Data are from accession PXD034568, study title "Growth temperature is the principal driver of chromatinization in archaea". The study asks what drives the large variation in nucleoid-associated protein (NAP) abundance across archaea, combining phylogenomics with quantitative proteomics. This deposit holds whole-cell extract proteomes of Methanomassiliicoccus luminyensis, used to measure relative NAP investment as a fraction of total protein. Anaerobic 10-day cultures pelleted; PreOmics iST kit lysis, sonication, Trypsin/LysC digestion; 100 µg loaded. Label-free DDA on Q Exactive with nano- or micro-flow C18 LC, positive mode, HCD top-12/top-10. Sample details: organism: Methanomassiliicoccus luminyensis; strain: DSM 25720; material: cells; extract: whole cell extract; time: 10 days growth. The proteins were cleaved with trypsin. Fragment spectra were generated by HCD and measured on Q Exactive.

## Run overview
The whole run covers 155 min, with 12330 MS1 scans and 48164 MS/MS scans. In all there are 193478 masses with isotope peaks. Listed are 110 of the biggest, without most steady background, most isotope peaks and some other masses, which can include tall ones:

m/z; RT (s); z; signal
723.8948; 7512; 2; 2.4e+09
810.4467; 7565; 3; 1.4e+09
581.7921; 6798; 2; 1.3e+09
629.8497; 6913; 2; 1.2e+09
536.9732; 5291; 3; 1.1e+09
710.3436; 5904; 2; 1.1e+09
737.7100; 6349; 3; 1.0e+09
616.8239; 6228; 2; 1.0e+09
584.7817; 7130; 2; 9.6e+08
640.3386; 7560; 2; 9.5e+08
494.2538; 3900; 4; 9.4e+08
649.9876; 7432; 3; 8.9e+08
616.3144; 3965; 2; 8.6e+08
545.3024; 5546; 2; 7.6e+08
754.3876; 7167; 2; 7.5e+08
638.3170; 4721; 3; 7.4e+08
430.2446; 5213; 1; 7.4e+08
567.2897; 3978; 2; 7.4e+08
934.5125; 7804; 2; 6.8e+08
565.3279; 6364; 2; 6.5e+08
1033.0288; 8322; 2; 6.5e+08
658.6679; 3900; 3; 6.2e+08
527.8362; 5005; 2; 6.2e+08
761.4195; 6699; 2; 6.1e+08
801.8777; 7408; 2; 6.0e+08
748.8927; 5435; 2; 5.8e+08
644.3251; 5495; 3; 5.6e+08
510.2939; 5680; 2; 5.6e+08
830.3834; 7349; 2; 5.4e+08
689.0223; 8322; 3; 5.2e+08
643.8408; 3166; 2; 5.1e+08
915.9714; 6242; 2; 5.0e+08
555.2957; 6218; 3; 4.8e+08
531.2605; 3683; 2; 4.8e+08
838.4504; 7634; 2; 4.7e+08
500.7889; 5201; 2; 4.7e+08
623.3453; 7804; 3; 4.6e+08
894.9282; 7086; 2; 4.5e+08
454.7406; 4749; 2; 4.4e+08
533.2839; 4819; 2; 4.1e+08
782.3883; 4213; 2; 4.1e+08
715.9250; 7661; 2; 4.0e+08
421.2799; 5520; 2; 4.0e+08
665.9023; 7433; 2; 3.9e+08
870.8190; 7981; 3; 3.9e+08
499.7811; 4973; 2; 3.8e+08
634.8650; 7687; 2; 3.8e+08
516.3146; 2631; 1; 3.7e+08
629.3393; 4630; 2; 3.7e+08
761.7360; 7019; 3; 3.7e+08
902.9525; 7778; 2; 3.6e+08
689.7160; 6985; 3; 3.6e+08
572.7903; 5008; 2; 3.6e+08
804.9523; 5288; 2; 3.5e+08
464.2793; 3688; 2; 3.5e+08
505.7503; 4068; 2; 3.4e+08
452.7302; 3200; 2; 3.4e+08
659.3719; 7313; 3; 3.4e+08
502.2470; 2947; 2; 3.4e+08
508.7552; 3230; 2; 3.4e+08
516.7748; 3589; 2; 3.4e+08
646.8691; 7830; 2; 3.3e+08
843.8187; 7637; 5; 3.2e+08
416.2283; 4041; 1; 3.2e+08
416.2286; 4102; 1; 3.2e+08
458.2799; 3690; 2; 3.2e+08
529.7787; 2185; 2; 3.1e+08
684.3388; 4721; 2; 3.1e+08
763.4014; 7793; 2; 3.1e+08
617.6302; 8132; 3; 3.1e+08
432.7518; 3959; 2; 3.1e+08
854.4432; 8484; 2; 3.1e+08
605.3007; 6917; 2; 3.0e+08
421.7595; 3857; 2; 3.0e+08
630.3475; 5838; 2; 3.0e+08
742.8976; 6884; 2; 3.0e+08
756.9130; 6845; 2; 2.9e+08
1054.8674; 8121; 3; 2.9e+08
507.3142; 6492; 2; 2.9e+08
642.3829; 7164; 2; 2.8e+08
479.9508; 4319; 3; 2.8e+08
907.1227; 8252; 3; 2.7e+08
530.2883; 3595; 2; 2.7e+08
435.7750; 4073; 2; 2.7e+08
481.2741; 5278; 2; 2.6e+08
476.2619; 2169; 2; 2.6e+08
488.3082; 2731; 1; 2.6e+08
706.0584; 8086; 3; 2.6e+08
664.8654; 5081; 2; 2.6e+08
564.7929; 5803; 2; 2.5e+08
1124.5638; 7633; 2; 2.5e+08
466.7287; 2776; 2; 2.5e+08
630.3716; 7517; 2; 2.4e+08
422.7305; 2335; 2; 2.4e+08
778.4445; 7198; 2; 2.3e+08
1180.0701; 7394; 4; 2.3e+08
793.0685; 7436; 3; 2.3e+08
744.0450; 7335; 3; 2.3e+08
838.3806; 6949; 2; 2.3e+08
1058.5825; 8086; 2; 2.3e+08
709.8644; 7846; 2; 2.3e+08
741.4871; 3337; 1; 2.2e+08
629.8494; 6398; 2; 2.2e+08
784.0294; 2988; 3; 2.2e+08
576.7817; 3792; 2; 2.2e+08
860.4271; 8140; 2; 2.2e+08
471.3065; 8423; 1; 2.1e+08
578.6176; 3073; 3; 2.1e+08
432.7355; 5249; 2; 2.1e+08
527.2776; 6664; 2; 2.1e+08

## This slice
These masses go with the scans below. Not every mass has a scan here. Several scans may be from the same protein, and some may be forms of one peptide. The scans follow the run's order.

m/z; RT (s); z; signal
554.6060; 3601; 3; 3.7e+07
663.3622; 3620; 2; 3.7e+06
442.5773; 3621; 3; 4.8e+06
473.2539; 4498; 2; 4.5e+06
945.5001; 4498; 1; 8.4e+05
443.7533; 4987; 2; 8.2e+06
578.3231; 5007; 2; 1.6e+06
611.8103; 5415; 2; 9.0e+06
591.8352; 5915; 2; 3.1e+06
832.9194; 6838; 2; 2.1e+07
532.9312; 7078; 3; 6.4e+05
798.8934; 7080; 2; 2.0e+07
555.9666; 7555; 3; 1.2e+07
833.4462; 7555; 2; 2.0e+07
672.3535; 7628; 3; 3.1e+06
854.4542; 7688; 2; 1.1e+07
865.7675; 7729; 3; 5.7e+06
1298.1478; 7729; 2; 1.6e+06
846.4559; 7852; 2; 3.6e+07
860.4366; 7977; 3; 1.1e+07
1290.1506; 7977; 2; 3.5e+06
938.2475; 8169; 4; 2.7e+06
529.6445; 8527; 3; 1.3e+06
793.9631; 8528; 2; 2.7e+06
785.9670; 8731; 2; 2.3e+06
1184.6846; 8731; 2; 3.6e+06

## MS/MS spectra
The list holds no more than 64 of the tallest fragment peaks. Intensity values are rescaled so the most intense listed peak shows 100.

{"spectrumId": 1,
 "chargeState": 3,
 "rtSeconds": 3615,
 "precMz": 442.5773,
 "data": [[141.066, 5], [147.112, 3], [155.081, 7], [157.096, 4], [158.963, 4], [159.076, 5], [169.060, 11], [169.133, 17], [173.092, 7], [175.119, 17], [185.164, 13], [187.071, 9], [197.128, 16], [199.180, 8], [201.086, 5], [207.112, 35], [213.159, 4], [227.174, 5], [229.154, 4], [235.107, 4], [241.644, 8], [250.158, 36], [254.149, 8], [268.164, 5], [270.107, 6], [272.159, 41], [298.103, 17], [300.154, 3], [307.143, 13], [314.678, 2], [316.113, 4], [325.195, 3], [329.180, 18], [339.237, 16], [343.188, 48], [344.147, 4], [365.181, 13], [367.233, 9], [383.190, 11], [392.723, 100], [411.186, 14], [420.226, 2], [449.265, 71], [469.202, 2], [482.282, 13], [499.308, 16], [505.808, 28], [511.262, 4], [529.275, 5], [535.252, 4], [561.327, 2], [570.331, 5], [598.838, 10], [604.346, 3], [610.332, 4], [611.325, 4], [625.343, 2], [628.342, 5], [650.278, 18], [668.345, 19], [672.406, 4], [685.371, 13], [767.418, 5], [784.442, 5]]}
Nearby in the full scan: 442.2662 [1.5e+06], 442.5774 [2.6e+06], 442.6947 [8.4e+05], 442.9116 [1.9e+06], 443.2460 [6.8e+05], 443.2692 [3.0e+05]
Top candidate: EGELLVGEPARR [high]
Protein: Chaperone protein DnaK (dnaK, R9TBL4, Methanomassiliicoccus intestinalis)
Fragment ions: y1+ +R 175.119, y4+ +PAR 499.308, y4++ 250.158, y5+ +E 628.342, y5++ 314.678, y6+ +G 685.371, y6++ 343.188, y7+ +V 784.442, y7++ 392.723, y8++ +L 449.265, y9++ +L 505.808, y10++ +E 570.331, y11++ +G 598.838, b2+ +EG 187.071, b3+ +E 316.113, y4-NH3+ 482.282, y4-NH3++ 241.644, y5-H2O+ 610.332, y5-NH3+ 611.325, y6-NH3+ 668.345, y7-NH3+ 767.418, y10-H2O++ 561.327, b2-H2O+ 169.060, b3-H2O+ 298.103, b4-H2O+ 411.186, a2+ 159.076, int. VG 157.096, int. LV-CO 185.164, int. LL-CO 199.180, int. LV 213.159, int. LL 227.174, int. GEL 300.154, int. PAR 325.195, int. VGEP 383.190

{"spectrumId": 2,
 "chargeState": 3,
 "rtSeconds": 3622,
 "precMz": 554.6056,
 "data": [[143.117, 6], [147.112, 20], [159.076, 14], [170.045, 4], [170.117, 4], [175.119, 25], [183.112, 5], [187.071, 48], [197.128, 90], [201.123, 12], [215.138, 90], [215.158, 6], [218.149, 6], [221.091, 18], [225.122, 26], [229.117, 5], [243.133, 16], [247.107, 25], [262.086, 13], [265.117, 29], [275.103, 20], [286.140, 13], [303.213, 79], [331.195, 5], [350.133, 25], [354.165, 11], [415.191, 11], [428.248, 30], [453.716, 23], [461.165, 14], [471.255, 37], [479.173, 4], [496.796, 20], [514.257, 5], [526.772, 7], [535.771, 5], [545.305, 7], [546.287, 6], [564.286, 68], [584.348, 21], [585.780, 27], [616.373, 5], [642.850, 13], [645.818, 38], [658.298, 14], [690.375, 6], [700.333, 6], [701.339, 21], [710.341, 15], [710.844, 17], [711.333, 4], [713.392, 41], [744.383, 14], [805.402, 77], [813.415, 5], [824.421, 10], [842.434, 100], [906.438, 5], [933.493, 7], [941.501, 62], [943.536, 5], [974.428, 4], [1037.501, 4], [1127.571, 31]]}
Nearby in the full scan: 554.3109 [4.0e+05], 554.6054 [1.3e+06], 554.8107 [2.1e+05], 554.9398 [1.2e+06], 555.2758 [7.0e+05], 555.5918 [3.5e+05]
Top candidate: unknown

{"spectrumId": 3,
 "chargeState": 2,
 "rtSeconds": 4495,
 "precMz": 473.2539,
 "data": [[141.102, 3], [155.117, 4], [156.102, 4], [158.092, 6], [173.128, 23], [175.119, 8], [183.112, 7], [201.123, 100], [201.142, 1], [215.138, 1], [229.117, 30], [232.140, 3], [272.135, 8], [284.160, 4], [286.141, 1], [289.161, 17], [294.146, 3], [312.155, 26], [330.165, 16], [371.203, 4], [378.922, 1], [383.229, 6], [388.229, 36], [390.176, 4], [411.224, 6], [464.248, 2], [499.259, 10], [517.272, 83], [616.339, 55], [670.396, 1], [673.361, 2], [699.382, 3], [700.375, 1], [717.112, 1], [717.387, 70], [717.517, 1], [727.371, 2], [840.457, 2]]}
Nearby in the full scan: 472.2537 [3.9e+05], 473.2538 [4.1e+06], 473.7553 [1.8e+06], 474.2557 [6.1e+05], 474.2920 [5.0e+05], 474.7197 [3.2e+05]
Top candidate: DLTVEVGGR [high]
Protein: ABC transporter ATP-binding protein (MMINT_15490, R9T821, Methanomassiliicoccus intestinalis)
Fragment ions: y1+ +R 175.119, y2+ +G 232.140, y3+ +G 289.161, y4+ +V 388.229, y5+ +E 517.272, y6+ +V 616.339, y7+ +T 717.387, b2+ +DL 229.117, b3+ +T 330.165, y1-NH3+ 158.092, y3-NH3+ 272.135, y4-NH3+ 371.203, y5-H2O+ 499.259, y7-H2O+ 699.382, b3-H2O+ 312.155, b4-H2O+ 411.224, a2+ 201.123, precursor-H2O++ 464.248, int. LT 215.138, int. EVG 286.141

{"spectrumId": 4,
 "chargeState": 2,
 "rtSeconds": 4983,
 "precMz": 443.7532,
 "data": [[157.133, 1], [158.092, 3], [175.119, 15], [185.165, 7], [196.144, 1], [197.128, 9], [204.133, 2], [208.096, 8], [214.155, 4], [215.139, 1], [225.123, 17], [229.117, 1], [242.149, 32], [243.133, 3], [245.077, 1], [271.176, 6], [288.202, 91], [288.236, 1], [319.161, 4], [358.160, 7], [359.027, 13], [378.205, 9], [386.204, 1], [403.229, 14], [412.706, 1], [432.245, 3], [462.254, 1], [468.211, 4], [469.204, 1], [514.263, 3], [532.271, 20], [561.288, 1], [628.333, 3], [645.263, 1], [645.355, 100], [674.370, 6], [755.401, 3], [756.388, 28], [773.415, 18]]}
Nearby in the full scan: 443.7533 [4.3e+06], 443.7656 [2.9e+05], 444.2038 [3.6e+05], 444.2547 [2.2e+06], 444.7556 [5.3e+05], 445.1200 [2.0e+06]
Top candidate: LQLEDLR [high]
Protein: DNA-directed RNA polymerase subunit beta (MMINT_19620, R9T8I7, Methanomassiliicoccus intestinalis)
Fragment ions: y1+ +R 175.119, y2+ +L 288.202, y3+ +D 403.229, y4+ +E 532.271, y5+ +L 645.355, y6+ +Q 773.415, b2+ +LQ 242.149, y1-NH3+ 158.092, y2-NH3+ 271.176, y3-NH3+ 386.204, y4-H2O+ 514.263, y5-NH3+ 628.333, y6-H2O+ 755.401, y6-NH3+ 756.388, y6-H2O++ 378.205, b2-NH3+ 225.123, a2+ 214.155, int. LE-CO 215.139, int. DL 229.117, int. LE 243.133, int. ED 245.077, int. LED 358.160

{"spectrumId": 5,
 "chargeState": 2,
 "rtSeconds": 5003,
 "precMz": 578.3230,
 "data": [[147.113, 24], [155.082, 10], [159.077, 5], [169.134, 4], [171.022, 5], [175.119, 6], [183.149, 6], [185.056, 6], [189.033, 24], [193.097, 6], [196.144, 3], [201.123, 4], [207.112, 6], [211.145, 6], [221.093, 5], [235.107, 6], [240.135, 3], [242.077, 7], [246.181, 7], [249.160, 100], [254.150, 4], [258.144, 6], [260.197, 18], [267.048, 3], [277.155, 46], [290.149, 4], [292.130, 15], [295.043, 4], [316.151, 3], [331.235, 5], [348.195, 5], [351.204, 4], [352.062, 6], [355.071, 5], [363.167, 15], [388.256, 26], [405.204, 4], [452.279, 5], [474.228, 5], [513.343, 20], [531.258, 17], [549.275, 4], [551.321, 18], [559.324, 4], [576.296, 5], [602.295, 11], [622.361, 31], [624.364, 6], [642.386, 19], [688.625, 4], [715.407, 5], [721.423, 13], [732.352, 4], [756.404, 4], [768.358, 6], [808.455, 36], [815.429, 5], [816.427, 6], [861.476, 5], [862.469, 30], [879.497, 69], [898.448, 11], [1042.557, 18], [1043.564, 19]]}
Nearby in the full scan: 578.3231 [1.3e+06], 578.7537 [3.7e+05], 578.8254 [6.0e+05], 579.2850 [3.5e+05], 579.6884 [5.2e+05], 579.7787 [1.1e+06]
Top candidate: IYASVAYGAIK [high]
Protein: Type 2 DNA topoisomerase 6 subunit A (top6A, R9TBD8, Methanomassiliicoccus intestinalis)
Fragment ions: y1+ +K 147.113, y2+ +I 260.197, y3+ +A 331.235, y4+ +G 388.256, y5+ +Y 551.321, y6+ +A 622.361, y7+ +V 721.423, y8+ +S 808.455, y9+ +A 879.497, y10+ +Y 1042.557, b2+ +IY 277.155, b3+ +A 348.195, y9-H2O+ 861.476, y9-NH3+ 862.469, a2+ 249.160, int. AS 159.077, int. YG-CO 193.097, int. YA-CO 207.112, int. YG 221.093, int. YA 235.107, int. ASV-H2O 240.135, int. ASV 258.144, int. AYG 292.130, int. AYGA 363.167, y10+ isotope 1043.564

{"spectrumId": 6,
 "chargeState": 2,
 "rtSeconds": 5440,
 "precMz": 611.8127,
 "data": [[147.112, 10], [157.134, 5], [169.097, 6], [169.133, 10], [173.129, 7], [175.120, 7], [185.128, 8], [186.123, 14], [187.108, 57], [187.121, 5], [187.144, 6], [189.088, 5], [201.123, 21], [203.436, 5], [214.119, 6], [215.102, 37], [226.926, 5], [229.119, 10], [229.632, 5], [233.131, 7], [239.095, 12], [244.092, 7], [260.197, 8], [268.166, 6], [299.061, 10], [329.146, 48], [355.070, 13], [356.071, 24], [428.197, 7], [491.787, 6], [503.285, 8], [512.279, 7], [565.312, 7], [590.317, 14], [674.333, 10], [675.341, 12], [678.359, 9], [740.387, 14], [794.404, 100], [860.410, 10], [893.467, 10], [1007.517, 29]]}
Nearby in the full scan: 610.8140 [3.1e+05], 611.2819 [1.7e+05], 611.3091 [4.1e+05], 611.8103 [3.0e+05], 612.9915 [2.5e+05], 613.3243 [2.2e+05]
Top candidate: DVNVGFSGGEIK at M+1 [high]
Protein: ABC transporter ATP-binding protein (MMINT_15490, R9T821, Methanomassiliicoccus intestinalis)
Fragment ions: y1+ +K 147.112, y2+ +I 260.197, y5+ +GGE 503.285, y6+ +S 590.317, y8+ +GF 794.404, y9+ +V 893.467, y10+ +N 1007.517, b2+ +DV 215.102, b3+ +N 329.146, a2+ 187.108, int. VN-CO 186.123, int. VN 214.119, int. GGE 244.092

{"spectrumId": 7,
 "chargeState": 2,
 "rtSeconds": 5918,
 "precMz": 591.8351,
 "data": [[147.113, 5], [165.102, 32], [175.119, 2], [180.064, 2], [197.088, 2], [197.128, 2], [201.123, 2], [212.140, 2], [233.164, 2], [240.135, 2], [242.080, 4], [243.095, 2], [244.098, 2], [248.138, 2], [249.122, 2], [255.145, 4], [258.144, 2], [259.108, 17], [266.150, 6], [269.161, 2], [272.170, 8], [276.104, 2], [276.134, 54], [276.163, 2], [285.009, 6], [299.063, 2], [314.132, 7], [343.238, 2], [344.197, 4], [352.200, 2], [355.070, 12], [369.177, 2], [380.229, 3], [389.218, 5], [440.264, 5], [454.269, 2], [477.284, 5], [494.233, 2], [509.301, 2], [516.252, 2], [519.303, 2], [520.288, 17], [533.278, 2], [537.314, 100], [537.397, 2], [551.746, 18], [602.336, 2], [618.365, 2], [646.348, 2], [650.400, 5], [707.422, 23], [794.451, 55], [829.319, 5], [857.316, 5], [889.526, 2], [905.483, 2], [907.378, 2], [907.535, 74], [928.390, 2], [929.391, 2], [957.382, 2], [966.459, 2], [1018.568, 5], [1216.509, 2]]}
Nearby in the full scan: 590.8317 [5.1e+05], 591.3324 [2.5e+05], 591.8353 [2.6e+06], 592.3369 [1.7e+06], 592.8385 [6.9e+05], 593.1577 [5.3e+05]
Top candidate: FQLSGIPPAPR [high]
Protein: Chaperone protein DnaK (dnaK, R9TBL4, Methanomassiliicoccus intestinalis)
Fragment ions: y1+ +R 175.119, y2+ +P 272.170, y4+ +PA 440.264, y5+ +P 537.314, y5++ 269.161, y6+ +I 650.400, y7+ +G 707.422, y8+ +S 794.451, y9+ +L 907.535, y9++ 454.269, b2+ +FQ 276.134, b3+ +L 389.218, b5+ +SG 533.278, b6+ +I 646.348, y2-NH3+ 255.145, y5-NH3+ 520.288, y9-H2O+ 889.526, y10-NH3+ 1018.568, y10-H2O++ 509.301, b2-NH3+ 259.108, b5-NH3+ 516.252, a2+ 248.138, a6+ 618.365, int. LS 201.123, int. LSG-H2O 240.135, int. LSG 258.144, int. PPA 266.150

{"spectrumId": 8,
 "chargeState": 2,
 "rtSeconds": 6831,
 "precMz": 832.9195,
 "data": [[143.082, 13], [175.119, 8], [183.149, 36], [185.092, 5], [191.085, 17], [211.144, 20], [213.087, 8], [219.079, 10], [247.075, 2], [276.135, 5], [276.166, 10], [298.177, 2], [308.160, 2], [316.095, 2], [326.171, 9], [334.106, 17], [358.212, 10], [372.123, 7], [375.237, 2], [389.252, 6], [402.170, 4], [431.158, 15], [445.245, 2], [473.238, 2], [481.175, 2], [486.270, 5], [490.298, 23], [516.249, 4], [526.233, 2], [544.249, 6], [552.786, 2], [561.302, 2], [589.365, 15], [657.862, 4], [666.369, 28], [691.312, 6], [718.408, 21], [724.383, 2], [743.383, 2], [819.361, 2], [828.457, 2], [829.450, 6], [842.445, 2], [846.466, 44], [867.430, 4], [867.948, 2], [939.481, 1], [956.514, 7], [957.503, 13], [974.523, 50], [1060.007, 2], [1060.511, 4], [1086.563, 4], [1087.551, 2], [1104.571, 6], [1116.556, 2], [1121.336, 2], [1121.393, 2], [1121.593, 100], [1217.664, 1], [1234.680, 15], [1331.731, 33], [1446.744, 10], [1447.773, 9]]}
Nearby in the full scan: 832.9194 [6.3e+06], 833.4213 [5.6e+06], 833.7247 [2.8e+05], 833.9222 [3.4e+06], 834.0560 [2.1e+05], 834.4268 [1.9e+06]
Top candidate: M[Oxidation]DALIKEMEPITTR at M+1 [low]
Protein: Chaperone protein DnaK (dnaK, R9TBL4, Methanomassiliicoccus intestinalis), if the peptide is right
Fragment ions: y1+ +R 175.119, y2+ +T 276.166, y4+ +IT 490.298, y9+ 1104.571, y9++ 552.786, y10+ +I 1217.664, b3+ +M[Oxidation]DA 334.106, y9-H2O+ 1086.563, y9-NH3+ 1087.551, b3-H2O+ 316.095

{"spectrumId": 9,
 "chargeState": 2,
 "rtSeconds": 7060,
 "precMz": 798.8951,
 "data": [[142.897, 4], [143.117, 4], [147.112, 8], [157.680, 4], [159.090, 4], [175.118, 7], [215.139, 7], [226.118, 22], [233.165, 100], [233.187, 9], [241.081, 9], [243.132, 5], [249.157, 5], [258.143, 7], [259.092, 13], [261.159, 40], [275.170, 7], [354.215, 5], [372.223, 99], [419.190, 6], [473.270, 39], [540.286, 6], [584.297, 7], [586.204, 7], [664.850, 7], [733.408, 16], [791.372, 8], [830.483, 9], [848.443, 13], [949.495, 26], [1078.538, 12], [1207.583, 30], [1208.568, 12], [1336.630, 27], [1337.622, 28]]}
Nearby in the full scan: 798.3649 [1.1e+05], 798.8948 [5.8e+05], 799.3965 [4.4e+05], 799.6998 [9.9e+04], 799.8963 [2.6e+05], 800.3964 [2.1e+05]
Top candidate: FLEEETDFLTPQK [high]
Protein: DNA-directed RNA polymerase subunit beta (MMINT_19620, R9T8I7, Methanomassiliicoccus intestinalis)
Fragment ions: y1+ +K 147.112, y2+ +Q 275.170, y3+ +P 372.223, y4+ +T 473.270, y7+ +DFL 848.443, y8+ +T 949.495, y9+ +E 1078.538, y10+ +E 1207.583, y11+ +E 1336.630, b2+ +FL 261.159, y2-NH3+ 258.143, y3-H2O+ 354.215, a2+ 233.165, int. LT 215.139, int. PQ 226.118, int. EE-H2O 241.081, int. LE 243.132, int. EE 259.092, y11+ isotope 1337.622

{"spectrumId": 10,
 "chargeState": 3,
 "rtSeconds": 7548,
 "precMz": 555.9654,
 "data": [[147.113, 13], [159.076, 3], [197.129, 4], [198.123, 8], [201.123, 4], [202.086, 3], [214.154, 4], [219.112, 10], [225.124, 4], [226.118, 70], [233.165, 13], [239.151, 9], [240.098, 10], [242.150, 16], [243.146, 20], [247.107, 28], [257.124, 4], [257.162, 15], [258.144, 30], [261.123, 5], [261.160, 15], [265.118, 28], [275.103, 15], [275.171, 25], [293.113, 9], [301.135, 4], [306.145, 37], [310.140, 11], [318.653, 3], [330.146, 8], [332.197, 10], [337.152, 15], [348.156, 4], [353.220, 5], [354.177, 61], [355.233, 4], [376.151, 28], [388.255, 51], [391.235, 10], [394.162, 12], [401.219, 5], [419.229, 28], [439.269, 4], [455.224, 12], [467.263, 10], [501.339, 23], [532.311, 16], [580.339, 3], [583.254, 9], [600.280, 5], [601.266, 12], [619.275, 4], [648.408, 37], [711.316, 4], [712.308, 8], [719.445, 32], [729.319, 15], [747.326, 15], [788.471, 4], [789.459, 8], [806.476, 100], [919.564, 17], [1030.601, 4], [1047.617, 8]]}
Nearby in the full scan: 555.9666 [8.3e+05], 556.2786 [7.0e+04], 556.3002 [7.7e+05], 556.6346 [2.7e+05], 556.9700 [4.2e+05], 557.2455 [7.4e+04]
Top candidate: EYTPQQISAFILQK [high]
Protein: Chaperone protein DnaK (dnaK, R9TBL4, Methanomassiliicoccus intestinalis)
Fragment ions: y1+ +K 147.113, y2+ +Q 275.171, y3+ +L 388.255, y4+ +I 501.339, y5+ +F 648.408, y6+ +A 719.445, y7+ +S 806.476, y8+ +I 919.564, y9+ +Q 1047.617, b2+ +EY 293.113, b3+ +T 394.162, b5+ +PQ 619.275, b6+ +Q 747.326, y2-H2O+ 257.162, y2-NH3+ 258.144, y7-H2O+ 788.471, y9-NH3+ 1030.601, b2-H2O+ 275.103, b3-H2O+ 376.151, b5-H2O+ 601.266, b6-H2O+ 729.319, a2+ 265.118, int. SA 159.076, int. PQ-CO 198.123, int. IS 201.123, int. QI-CO 214.154, int. AF 219.112, int. PQ 226.118, int. FI-CO 233.165, int. QI 242.150, int. QQ 257.124, int. FI 261.160, int. SAF 306.145, int. AFI 332.197, int. PQQ 354.177, int. ILQ 355.233, int. ISAF 419.229, int. TPQQ 455.224, int. PQQI 467.263

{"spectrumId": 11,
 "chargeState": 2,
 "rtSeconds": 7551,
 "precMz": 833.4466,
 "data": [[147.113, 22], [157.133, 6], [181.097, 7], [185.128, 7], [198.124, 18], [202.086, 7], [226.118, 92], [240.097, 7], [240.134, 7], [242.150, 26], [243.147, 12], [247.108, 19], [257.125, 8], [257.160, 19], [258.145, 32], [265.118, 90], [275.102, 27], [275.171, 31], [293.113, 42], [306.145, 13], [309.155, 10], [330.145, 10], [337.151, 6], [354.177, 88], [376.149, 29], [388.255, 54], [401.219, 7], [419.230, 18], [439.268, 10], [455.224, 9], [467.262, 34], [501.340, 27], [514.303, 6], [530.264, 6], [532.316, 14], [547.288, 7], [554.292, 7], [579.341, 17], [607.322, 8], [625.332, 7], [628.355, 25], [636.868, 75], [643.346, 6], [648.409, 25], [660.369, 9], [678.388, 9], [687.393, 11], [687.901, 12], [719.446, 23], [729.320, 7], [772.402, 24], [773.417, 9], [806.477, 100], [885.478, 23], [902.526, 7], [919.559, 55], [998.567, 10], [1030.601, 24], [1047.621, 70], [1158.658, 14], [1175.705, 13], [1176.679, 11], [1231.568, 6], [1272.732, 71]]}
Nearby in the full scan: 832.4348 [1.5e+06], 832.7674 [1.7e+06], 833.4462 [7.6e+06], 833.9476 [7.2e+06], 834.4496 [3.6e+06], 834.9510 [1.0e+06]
The same neutral mass as scan 10, at another charge and at about the same time. The peaks in common include scan 10's y2+, y3+, y4+, y5+, y6+, y7+, y8+ and y9+.
Top candidate: EYTPQQISAFILQK [high]
Protein: Chaperone protein DnaK (dnaK, R9TBL4, Methanomassiliicoccus intestinalis)
Fragment ions: y1+ +K 147.113, y2+ +Q 275.171, y3+ +L 388.255, y4+ +I 501.340, y5+ +F 648.409, y6+ +A 719.446, y7+ +S 806.477, y8+ +I 919.559, y9+ +Q 1047.621, y11+ +PQ 1272.732, y11++ 636.868, y12++ +T 687.393, b2+ +EY 293.113, y2-H2O+ 257.160, y2-NH3+ 258.145, y8-NH3+ 902.526, y9-NH3+ 1030.601, y10-NH3+ 1158.658, y10-H2O++ 579.341, y11-NH3++ 628.355, y12-H2O++ 678.388, b2-H2O+ 275.102, b3-H2O+ 376.149, b6-H2O+ 729.320, a2+ 265.118, int. PQ-CO 198.124, int. PQ 226.118, int. QI 242.150, int. QQ 257.125, int. SAF 306.145, int. PQQ 354.177, int. ISAF 419.230, int. TPQQ 455.224, int. PQQI 467.262, int. PQQIS 554.292, int. PQQISA 625.332

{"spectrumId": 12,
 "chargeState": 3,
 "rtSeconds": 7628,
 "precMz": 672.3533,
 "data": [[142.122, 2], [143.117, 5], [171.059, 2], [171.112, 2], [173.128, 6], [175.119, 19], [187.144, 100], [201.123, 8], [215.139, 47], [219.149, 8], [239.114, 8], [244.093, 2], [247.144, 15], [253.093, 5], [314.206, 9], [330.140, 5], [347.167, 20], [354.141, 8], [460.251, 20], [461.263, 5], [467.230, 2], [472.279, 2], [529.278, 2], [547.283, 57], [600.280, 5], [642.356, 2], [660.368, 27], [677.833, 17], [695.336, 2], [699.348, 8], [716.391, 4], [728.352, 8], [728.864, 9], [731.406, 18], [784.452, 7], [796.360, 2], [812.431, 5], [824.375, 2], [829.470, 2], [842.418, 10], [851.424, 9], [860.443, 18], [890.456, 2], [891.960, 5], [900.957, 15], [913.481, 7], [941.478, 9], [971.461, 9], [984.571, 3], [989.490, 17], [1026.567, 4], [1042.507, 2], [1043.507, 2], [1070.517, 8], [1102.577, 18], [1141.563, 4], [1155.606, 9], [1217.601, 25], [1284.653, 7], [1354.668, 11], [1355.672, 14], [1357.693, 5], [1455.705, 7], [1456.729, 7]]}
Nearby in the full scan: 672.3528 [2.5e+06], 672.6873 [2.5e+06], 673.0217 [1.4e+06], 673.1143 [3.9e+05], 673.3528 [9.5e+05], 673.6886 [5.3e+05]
Top candidate: TVLFVTHDVEEAVTLADR [fairly high]
Protein: Molybdate/tungstate import ATP-binding protein WtpC (FQA18_02160, A0A6C0UTY6, Haloferax volcanii)
Fragment ions: y1+ +R 175.119, y10+ 1102.577, y11+ +D 1217.601, y12+ +H 1354.668, y12++ 677.833, y13+ +T 1455.705, y13++ 728.352, y15++ +FV 851.424, b2+ +TV 201.123, b3+ +L 314.206, b8+ 913.481, y15-H2O++ 842.418, a2+ 173.128, int. THD 354.141, y12+ isotope 1355.672

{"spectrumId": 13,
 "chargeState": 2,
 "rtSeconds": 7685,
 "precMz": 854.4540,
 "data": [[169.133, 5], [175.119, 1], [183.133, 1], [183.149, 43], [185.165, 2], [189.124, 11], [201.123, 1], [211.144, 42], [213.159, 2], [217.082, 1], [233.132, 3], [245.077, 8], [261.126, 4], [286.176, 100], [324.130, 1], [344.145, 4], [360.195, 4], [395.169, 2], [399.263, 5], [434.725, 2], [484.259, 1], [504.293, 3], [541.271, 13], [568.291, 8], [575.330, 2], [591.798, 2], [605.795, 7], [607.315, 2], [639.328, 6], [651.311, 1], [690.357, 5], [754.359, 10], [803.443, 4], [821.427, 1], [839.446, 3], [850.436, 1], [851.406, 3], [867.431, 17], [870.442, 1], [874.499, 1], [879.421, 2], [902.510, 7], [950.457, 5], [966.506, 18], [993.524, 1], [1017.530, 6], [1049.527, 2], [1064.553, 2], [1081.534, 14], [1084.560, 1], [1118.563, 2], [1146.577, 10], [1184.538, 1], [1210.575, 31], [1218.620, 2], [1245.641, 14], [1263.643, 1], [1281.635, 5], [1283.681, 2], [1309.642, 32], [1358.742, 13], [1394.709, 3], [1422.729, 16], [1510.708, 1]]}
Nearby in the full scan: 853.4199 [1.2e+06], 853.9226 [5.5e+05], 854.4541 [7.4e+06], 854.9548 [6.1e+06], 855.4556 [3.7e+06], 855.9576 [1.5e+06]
Top candidate: M[Oxidation]IVAHADLVDEVIPLG [high]
Protein: DNA-directed RNA polymerase subunit Rpo10 (rpo10, R9T8C3, Methanomassiliicoccus intestinalis)
Fragment ions: y2+ +LG 189.124, y3+ +P 286.176, y4+ +I 399.263, b2+ +M[Oxidation]I 261.126, b3+ +V 360.195, b5+ +AH 568.291, b6+ +A 639.328, b7+ +D 754.359, b8+ +L 867.431, b9+ +V 966.506, b10+ +D 1081.534, b10++ 541.271, b11+ +E 1210.575, b11++ 605.795, b12+ +V 1309.642, b13+ +I 1422.729, b5-CH4SO+ 504.293, b6-CH4SO+ 575.330, b7-CH4SO+ 690.357, b8-CH4SO+ 803.443, b9-CH4SO+ 902.510, b10-CH4SO+ 1017.530, b11-CH4SO+ 1146.577, b12-CH4SO+ 1245.641, a2+ 233.132, a8+ 839.446, int. IP-CO 183.149, int. IV-CO 185.165, int. IP 211.144, int. IV 213.159, int. DE-CO 217.082, int. DE 245.077, int. HAD 324.130, int. VDE 344.145, int. AHAD 395.169

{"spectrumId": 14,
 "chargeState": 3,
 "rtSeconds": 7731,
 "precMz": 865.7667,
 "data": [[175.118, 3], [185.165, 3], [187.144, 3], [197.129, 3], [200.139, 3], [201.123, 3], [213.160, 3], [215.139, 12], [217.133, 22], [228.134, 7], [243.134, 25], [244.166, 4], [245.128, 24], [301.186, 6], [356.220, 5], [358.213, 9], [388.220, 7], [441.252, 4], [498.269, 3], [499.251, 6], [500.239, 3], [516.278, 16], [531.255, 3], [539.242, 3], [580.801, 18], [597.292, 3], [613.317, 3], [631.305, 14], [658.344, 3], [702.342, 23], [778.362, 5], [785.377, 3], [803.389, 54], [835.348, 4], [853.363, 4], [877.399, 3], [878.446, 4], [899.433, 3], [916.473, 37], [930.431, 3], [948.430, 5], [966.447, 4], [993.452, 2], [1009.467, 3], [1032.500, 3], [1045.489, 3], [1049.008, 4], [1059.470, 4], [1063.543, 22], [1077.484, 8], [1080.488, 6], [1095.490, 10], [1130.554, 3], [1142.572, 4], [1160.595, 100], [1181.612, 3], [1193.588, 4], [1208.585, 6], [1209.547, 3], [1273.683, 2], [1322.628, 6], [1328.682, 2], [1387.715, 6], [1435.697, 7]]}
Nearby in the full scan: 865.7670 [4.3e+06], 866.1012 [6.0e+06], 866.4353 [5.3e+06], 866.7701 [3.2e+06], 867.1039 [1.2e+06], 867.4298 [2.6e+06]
Top candidate: unassigned

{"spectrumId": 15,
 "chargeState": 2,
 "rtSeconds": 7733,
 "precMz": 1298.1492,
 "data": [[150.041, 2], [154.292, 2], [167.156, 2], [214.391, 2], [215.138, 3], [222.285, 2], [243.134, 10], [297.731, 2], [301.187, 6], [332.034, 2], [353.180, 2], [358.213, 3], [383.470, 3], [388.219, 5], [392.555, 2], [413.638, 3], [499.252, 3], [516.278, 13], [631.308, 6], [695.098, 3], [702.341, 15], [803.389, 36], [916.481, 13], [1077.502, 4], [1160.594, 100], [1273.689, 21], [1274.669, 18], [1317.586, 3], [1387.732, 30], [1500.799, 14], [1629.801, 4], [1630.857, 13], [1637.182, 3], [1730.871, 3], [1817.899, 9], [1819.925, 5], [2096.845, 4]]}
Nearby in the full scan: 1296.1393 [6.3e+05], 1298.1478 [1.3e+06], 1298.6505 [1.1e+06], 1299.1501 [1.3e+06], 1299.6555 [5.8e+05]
Top candidate: unknown

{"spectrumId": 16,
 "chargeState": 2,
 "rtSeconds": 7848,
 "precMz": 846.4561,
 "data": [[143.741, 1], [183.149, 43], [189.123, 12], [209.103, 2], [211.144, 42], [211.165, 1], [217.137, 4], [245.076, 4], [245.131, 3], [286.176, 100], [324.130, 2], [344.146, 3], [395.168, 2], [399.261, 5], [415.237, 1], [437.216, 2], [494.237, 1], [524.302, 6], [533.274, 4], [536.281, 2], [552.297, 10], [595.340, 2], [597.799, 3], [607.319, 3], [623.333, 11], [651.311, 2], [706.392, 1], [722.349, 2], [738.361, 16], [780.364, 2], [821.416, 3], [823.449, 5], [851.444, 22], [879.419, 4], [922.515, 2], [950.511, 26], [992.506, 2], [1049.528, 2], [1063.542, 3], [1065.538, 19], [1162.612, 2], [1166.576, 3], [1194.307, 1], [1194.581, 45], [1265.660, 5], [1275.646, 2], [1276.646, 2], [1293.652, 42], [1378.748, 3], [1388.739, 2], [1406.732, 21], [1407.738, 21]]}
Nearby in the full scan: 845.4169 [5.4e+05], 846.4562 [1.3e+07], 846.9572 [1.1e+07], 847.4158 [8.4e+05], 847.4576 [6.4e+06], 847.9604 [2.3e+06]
Against scan 13, the neutral mass is about 16.00 Da lighter. Shared peaks include that scan's y2+, y3+ and y4+. Shifted by that mass: that scan's b2+ to 245.131, b5+ to 552.297, b6+ to 623.333, b7+ to 738.361, b8+ to 851.444.
Top candidate: MIVAHADLVDEVIPLG [high]
Protein: DNA-directed RNA polymerase subunit Rpo10 (rpo10, R9T8C3, Methanomassiliicoccus intestinalis)
Fragment ions: y2+ +LG 189.123, y3+ +P 286.176, y4+ +I 399.261, b2+ +MI 245.131, b4+ +VA 415.237, b5+ +H 552.297, b6+ +A 623.333, b7+ +D 738.361, b8+ +L 851.444, b9+ +V 950.511, b10+ +D 1065.538, b10++ 533.274, b11+ +E 1194.581, b11++ 597.799, b12+ +V 1293.652, b13+ +I 1406.732, y8-H2O+ 823.449, b12-H2O+ 1275.646, a2+ 217.137, a5+ 524.302, a6+ 595.340, a9+ 922.515, a12+ 1265.660, a13+ 1378.748, int. IP-CO 183.149, int. AH 209.103, int. IP 211.144, int. DE 245.076, int. HAD 324.130, int. VDE 344.146, int. AHAD 395.168, int. HADL 437.216, b12-H2O+ isotope 1276.646, b13+ isotope 1407.738

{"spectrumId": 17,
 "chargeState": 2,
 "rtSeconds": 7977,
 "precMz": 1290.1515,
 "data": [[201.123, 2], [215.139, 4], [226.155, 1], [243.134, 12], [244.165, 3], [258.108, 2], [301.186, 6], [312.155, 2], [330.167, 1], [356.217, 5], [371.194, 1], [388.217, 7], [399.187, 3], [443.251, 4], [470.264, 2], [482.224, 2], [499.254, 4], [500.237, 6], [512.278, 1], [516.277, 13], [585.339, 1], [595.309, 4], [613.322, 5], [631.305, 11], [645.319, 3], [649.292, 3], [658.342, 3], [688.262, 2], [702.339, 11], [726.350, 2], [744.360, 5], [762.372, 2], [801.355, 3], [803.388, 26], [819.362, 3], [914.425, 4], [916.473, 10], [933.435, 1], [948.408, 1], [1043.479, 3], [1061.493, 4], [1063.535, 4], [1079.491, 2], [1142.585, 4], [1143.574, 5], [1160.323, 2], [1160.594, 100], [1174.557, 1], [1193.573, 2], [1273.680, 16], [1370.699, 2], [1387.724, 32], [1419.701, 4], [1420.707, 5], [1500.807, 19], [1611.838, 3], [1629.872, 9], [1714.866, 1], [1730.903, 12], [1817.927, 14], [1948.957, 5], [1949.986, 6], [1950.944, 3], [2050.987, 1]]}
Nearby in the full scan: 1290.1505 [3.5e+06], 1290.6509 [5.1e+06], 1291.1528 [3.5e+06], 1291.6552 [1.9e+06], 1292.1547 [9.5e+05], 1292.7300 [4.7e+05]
Top candidate: unidentified

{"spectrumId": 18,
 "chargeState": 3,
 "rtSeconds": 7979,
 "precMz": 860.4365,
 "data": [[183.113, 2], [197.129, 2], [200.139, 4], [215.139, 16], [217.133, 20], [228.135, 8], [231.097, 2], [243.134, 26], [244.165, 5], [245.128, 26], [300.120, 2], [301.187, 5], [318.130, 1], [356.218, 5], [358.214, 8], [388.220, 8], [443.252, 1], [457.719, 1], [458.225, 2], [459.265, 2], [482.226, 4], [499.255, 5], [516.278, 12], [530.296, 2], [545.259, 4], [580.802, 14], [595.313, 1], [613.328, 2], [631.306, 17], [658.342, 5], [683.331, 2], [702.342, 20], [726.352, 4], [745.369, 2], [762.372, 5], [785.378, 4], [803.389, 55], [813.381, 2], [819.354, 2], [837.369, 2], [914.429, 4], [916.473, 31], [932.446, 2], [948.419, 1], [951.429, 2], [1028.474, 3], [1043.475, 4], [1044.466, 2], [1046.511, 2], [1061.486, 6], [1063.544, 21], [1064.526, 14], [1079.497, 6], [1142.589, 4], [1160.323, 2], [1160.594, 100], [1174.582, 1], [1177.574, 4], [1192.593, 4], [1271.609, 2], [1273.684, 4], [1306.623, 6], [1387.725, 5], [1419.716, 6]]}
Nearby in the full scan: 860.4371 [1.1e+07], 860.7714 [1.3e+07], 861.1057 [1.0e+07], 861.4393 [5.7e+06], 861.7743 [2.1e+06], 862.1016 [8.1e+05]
Top candidate: no reliable match

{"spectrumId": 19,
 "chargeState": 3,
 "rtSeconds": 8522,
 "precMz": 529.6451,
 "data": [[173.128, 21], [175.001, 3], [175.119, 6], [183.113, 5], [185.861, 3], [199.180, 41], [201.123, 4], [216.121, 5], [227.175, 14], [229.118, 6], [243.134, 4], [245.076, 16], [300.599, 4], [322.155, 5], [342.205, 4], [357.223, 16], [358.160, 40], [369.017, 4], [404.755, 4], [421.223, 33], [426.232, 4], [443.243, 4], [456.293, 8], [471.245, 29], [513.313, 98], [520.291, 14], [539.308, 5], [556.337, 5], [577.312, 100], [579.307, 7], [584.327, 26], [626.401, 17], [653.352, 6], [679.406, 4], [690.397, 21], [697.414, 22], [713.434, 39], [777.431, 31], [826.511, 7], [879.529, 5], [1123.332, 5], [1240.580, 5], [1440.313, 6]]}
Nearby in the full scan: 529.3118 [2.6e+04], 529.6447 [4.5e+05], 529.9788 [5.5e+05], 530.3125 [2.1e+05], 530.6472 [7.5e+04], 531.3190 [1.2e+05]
Top candidate: LLLDELLSLGVVM[Oxidation]R [high]
Protein: DNA-directed RNA polymerase subunit beta (MMINT_19620, R9T8I7, Methanomassiliicoccus intestinalis)
Fragment ions: y1+ +R 175.119, y2+ +M[Oxidation] 322.155, y3+ +V 421.223, y4+ +V 520.291, y5+ +G 577.312, y6+ +L 690.397, y7+ +S 777.431, b2+ +LL 227.175, b5+ +LDE 584.327, b6+ +L 697.414, y3-CH4SO+ 357.223, y4-CH4SO+ 456.293, y5-CH4SO+ 513.313, y6-CH4SO+ 626.401, y7-CH4SO+ 713.434, y8-CH4SO+ 826.511, b6-H2O+ 679.406, a2+ 199.180, a5+ 556.337, int. LS-CO 173.128, int. LS-H2O 183.113, int. LS 201.123, int. LD 229.118, int. EL 243.134, int. DE 245.076, int. LDE 358.160, int. LLDE 471.245

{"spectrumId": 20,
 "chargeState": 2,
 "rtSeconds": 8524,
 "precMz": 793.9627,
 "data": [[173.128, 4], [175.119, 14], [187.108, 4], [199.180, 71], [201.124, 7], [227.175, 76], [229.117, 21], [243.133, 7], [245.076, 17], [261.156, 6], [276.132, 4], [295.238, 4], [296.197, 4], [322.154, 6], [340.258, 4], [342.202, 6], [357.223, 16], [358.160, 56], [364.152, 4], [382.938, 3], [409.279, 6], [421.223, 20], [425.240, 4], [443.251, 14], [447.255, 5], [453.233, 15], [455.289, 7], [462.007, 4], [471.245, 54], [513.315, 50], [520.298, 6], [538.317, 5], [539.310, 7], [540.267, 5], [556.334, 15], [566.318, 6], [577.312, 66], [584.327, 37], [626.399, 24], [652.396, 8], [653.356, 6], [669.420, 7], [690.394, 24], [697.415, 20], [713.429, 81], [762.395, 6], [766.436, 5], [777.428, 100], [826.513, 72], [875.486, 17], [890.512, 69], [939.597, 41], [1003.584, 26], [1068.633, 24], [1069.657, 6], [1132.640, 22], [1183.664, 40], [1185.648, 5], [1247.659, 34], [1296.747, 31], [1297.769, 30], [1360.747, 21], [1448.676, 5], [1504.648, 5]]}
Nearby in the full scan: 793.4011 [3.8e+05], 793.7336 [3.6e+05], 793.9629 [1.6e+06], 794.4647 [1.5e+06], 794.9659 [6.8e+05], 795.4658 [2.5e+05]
Same neutral mass as scan 19, in a different charge state and at about the same time. The peaks in common include that scan's b5+, b6+, y1+, y2+, y3+, y5+, y6+ and y7+.
Top candidate: LLLDELLSLGVVM[Oxidation]R [high]
Protein: DNA-directed RNA polymerase subunit beta (MMINT_19620, R9T8I7, Methanomassiliicoccus intestinalis)
Fragment ions: y1+ +R 175.119, y2+ +M[Oxidation] 322.154, y3+ +V 421.223, y5+ +GV 577.312, y6+ +L 690.394, y7+ +S 777.428, y8+ +L 890.512, y10+ +EL 1132.640, y11+ +D 1247.659, y12+ +L 1360.747, b2+ +LL 227.175, b3+ +L 340.258, b4+ +D 455.289, b5+ +E 584.327, b6+ +L 697.415, y3-CH4SO+ 357.223, y5-CH4SO+ 513.315, y6-CH4SO+ 626.399, y7-CH4SO+ 713.429, y8-CH4SO+ 826.513, y9-CH4SO+ 939.597, y10-CH4SO+ 1068.633, y11-CH4SO+ 1183.664, y12-CH4SO+ 1296.747, b5-H2O+ 566.318, a2+ 199.180, a5+ 556.334, a6+ 669.420, int. LS-CO 173.128, int. LS 201.124, int. LD 229.117, int. EL 243.133, int. DE 245.076, int. LLD 342.202, int. LDE 358.160, int. ELLS 443.251, int. LLDE 471.245

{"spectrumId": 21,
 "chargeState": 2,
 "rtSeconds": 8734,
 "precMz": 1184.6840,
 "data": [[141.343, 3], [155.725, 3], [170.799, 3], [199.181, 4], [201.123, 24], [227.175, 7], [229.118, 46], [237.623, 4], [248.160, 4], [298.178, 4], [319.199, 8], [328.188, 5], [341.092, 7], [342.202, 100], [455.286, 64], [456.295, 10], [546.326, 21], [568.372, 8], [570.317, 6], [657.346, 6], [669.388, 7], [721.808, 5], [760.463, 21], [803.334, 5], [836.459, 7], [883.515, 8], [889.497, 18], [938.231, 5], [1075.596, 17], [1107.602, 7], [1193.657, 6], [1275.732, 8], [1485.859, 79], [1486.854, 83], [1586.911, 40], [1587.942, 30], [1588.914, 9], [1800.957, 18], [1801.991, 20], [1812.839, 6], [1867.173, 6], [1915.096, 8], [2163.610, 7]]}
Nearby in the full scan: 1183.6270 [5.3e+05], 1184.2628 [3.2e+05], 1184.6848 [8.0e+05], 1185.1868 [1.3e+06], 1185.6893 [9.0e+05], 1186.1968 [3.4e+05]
Top candidate: unassigned

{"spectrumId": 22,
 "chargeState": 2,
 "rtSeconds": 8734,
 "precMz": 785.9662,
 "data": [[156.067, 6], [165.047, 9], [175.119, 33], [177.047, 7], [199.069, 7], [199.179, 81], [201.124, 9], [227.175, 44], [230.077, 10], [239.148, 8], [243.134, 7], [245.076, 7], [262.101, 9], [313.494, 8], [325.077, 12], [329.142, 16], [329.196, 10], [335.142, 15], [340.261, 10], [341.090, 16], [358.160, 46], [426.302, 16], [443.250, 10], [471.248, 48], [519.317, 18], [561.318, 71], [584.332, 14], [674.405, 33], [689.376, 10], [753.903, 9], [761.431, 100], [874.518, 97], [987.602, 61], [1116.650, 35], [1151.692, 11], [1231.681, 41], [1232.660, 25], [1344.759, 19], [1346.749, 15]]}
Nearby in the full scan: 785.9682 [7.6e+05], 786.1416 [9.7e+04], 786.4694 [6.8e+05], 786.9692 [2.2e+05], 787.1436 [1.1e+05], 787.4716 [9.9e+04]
Compared with scan 20, this peptide measures about 15.99 Da lighter. The peaks in common include scan 20's b2+, b3+, b5+ and y1+. Moved by the same mass: that scan's y5+ to 561.318, y6+ to 674.405, y7+ to 761.431, y8+ to 874.518, y10+ to 1116.650.
Top candidate: LLLDELLSLGVVMR [high]
Protein: DNA-directed RNA polymerase subunit beta (MMINT_19620, R9T8I7, Methanomassiliicoccus intestinalis)
Fragment ions: y1+ +R 175.119, y5+ 561.318, y6+ +L 674.405, y7+ +S 761.431, y8+ +L 874.518, y9+ +L 987.602, y10+ +E 1116.650, y11+ +D 1231.681, y12+ +L 1344.759, b2+ +LL 227.175, b3+ +L 340.261, b5+ +DE 584.332, a2+ 199.179, int. LS 201.124, int. EL 243.134, int. DE 245.076, int. LDE 358.160, int. ELLS 443.250, int. LLDE 471.248

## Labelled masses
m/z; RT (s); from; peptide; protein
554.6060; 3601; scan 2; unknown; -
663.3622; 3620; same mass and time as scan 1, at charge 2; EGELLVGEPARR; dnaK
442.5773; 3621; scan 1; EGELLVGEPARR; dnaK
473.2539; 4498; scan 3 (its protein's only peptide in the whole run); DLTVEVGGR; ABC transporter ATP-binding protein (R9T821) (rests on one peptide)
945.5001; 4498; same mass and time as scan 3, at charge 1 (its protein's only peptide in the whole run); DLTVEVGGR; ABC transporter ATP-binding protein (R9T821) (rests on one peptide)
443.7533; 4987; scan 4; LQLEDLR; DNA-directed RNA polymerase subunit beta (R9T8I7)
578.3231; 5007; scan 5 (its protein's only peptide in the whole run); IYASVAYGAIK; top6A (rests on one peptide)
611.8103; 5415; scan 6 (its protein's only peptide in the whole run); DVNVGFSGGEIK at M+1; ABC transporter ATP-binding protein (R9T821) (rests on one peptide)
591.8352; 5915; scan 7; FQLSGIPPAPR; dnaK
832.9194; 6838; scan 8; M[Oxidation]DALIKEMEPITTR at M+1 (only a guess); dnaK, if the peptide is right
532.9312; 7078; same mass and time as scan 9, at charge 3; FLEEETDFLTPQK; DNA-directed RNA polymerase subunit beta (R9T8I7)
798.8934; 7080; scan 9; FLEEETDFLTPQK; DNA-directed RNA polymerase subunit beta (R9T8I7)
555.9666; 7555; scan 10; EYTPQQISAFILQK; dnaK
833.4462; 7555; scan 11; EYTPQQISAFILQK; dnaK
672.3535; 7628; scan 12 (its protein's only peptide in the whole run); TVLFVTHDVEEAVTLADR; Molybdate/tungstate import ATP-binding protein WtpC (A0A6C0UTY6) (rests on one peptide)
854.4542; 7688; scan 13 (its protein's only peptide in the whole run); M[Oxidation]IVAHADLVDEVIPLG; rpo10 (rests on one peptide)
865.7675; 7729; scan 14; unknown; -
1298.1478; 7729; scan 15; unknown; -
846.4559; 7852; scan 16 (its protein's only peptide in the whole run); MIVAHADLVDEVIPLG; rpo10 (rests on one peptide)
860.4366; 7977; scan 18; unknown; -
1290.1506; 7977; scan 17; unknown; -
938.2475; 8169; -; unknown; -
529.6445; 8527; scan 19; LLLDELLSLGVVM[Oxidation]R; DNA-directed RNA polymerase subunit beta (R9T8I7)
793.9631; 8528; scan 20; LLLDELLSLGVVM[Oxidation]R; DNA-directed RNA polymerase subunit beta (R9T8I7)
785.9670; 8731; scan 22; LLLDELLSLGVVMR; DNA-directed RNA polymerase subunit beta (R9T8I7)
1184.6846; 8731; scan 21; unknown; -

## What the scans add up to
- Scans 1, 7, 10 and 11: 3 peptides of Chaperone protein DnaK (dnaK, R9TBL4, Methanomassiliicoccus intestinalis). These scans cover residues 49-60, 89-102 and 433-443 of its 626 residues. Scan 8 may belong here too.
- Scans 3 and 6: 2 peptides of ABC transporter ATP-binding protein (MMINT_15490, R9T821, Methanomassiliicoccus intestinalis). These scans cover residues 6-14 and 125-136 of its 248 residues.
- Scans 4, 9, 19, 20 and 22: 3 peptides of DNA-directed RNA polymerase subunit beta (MMINT_19620, R9T8I7, Methanomassiliicoccus intestinalis). These scans cover residues 898-910 and 1179-1199 of its 1199 residues.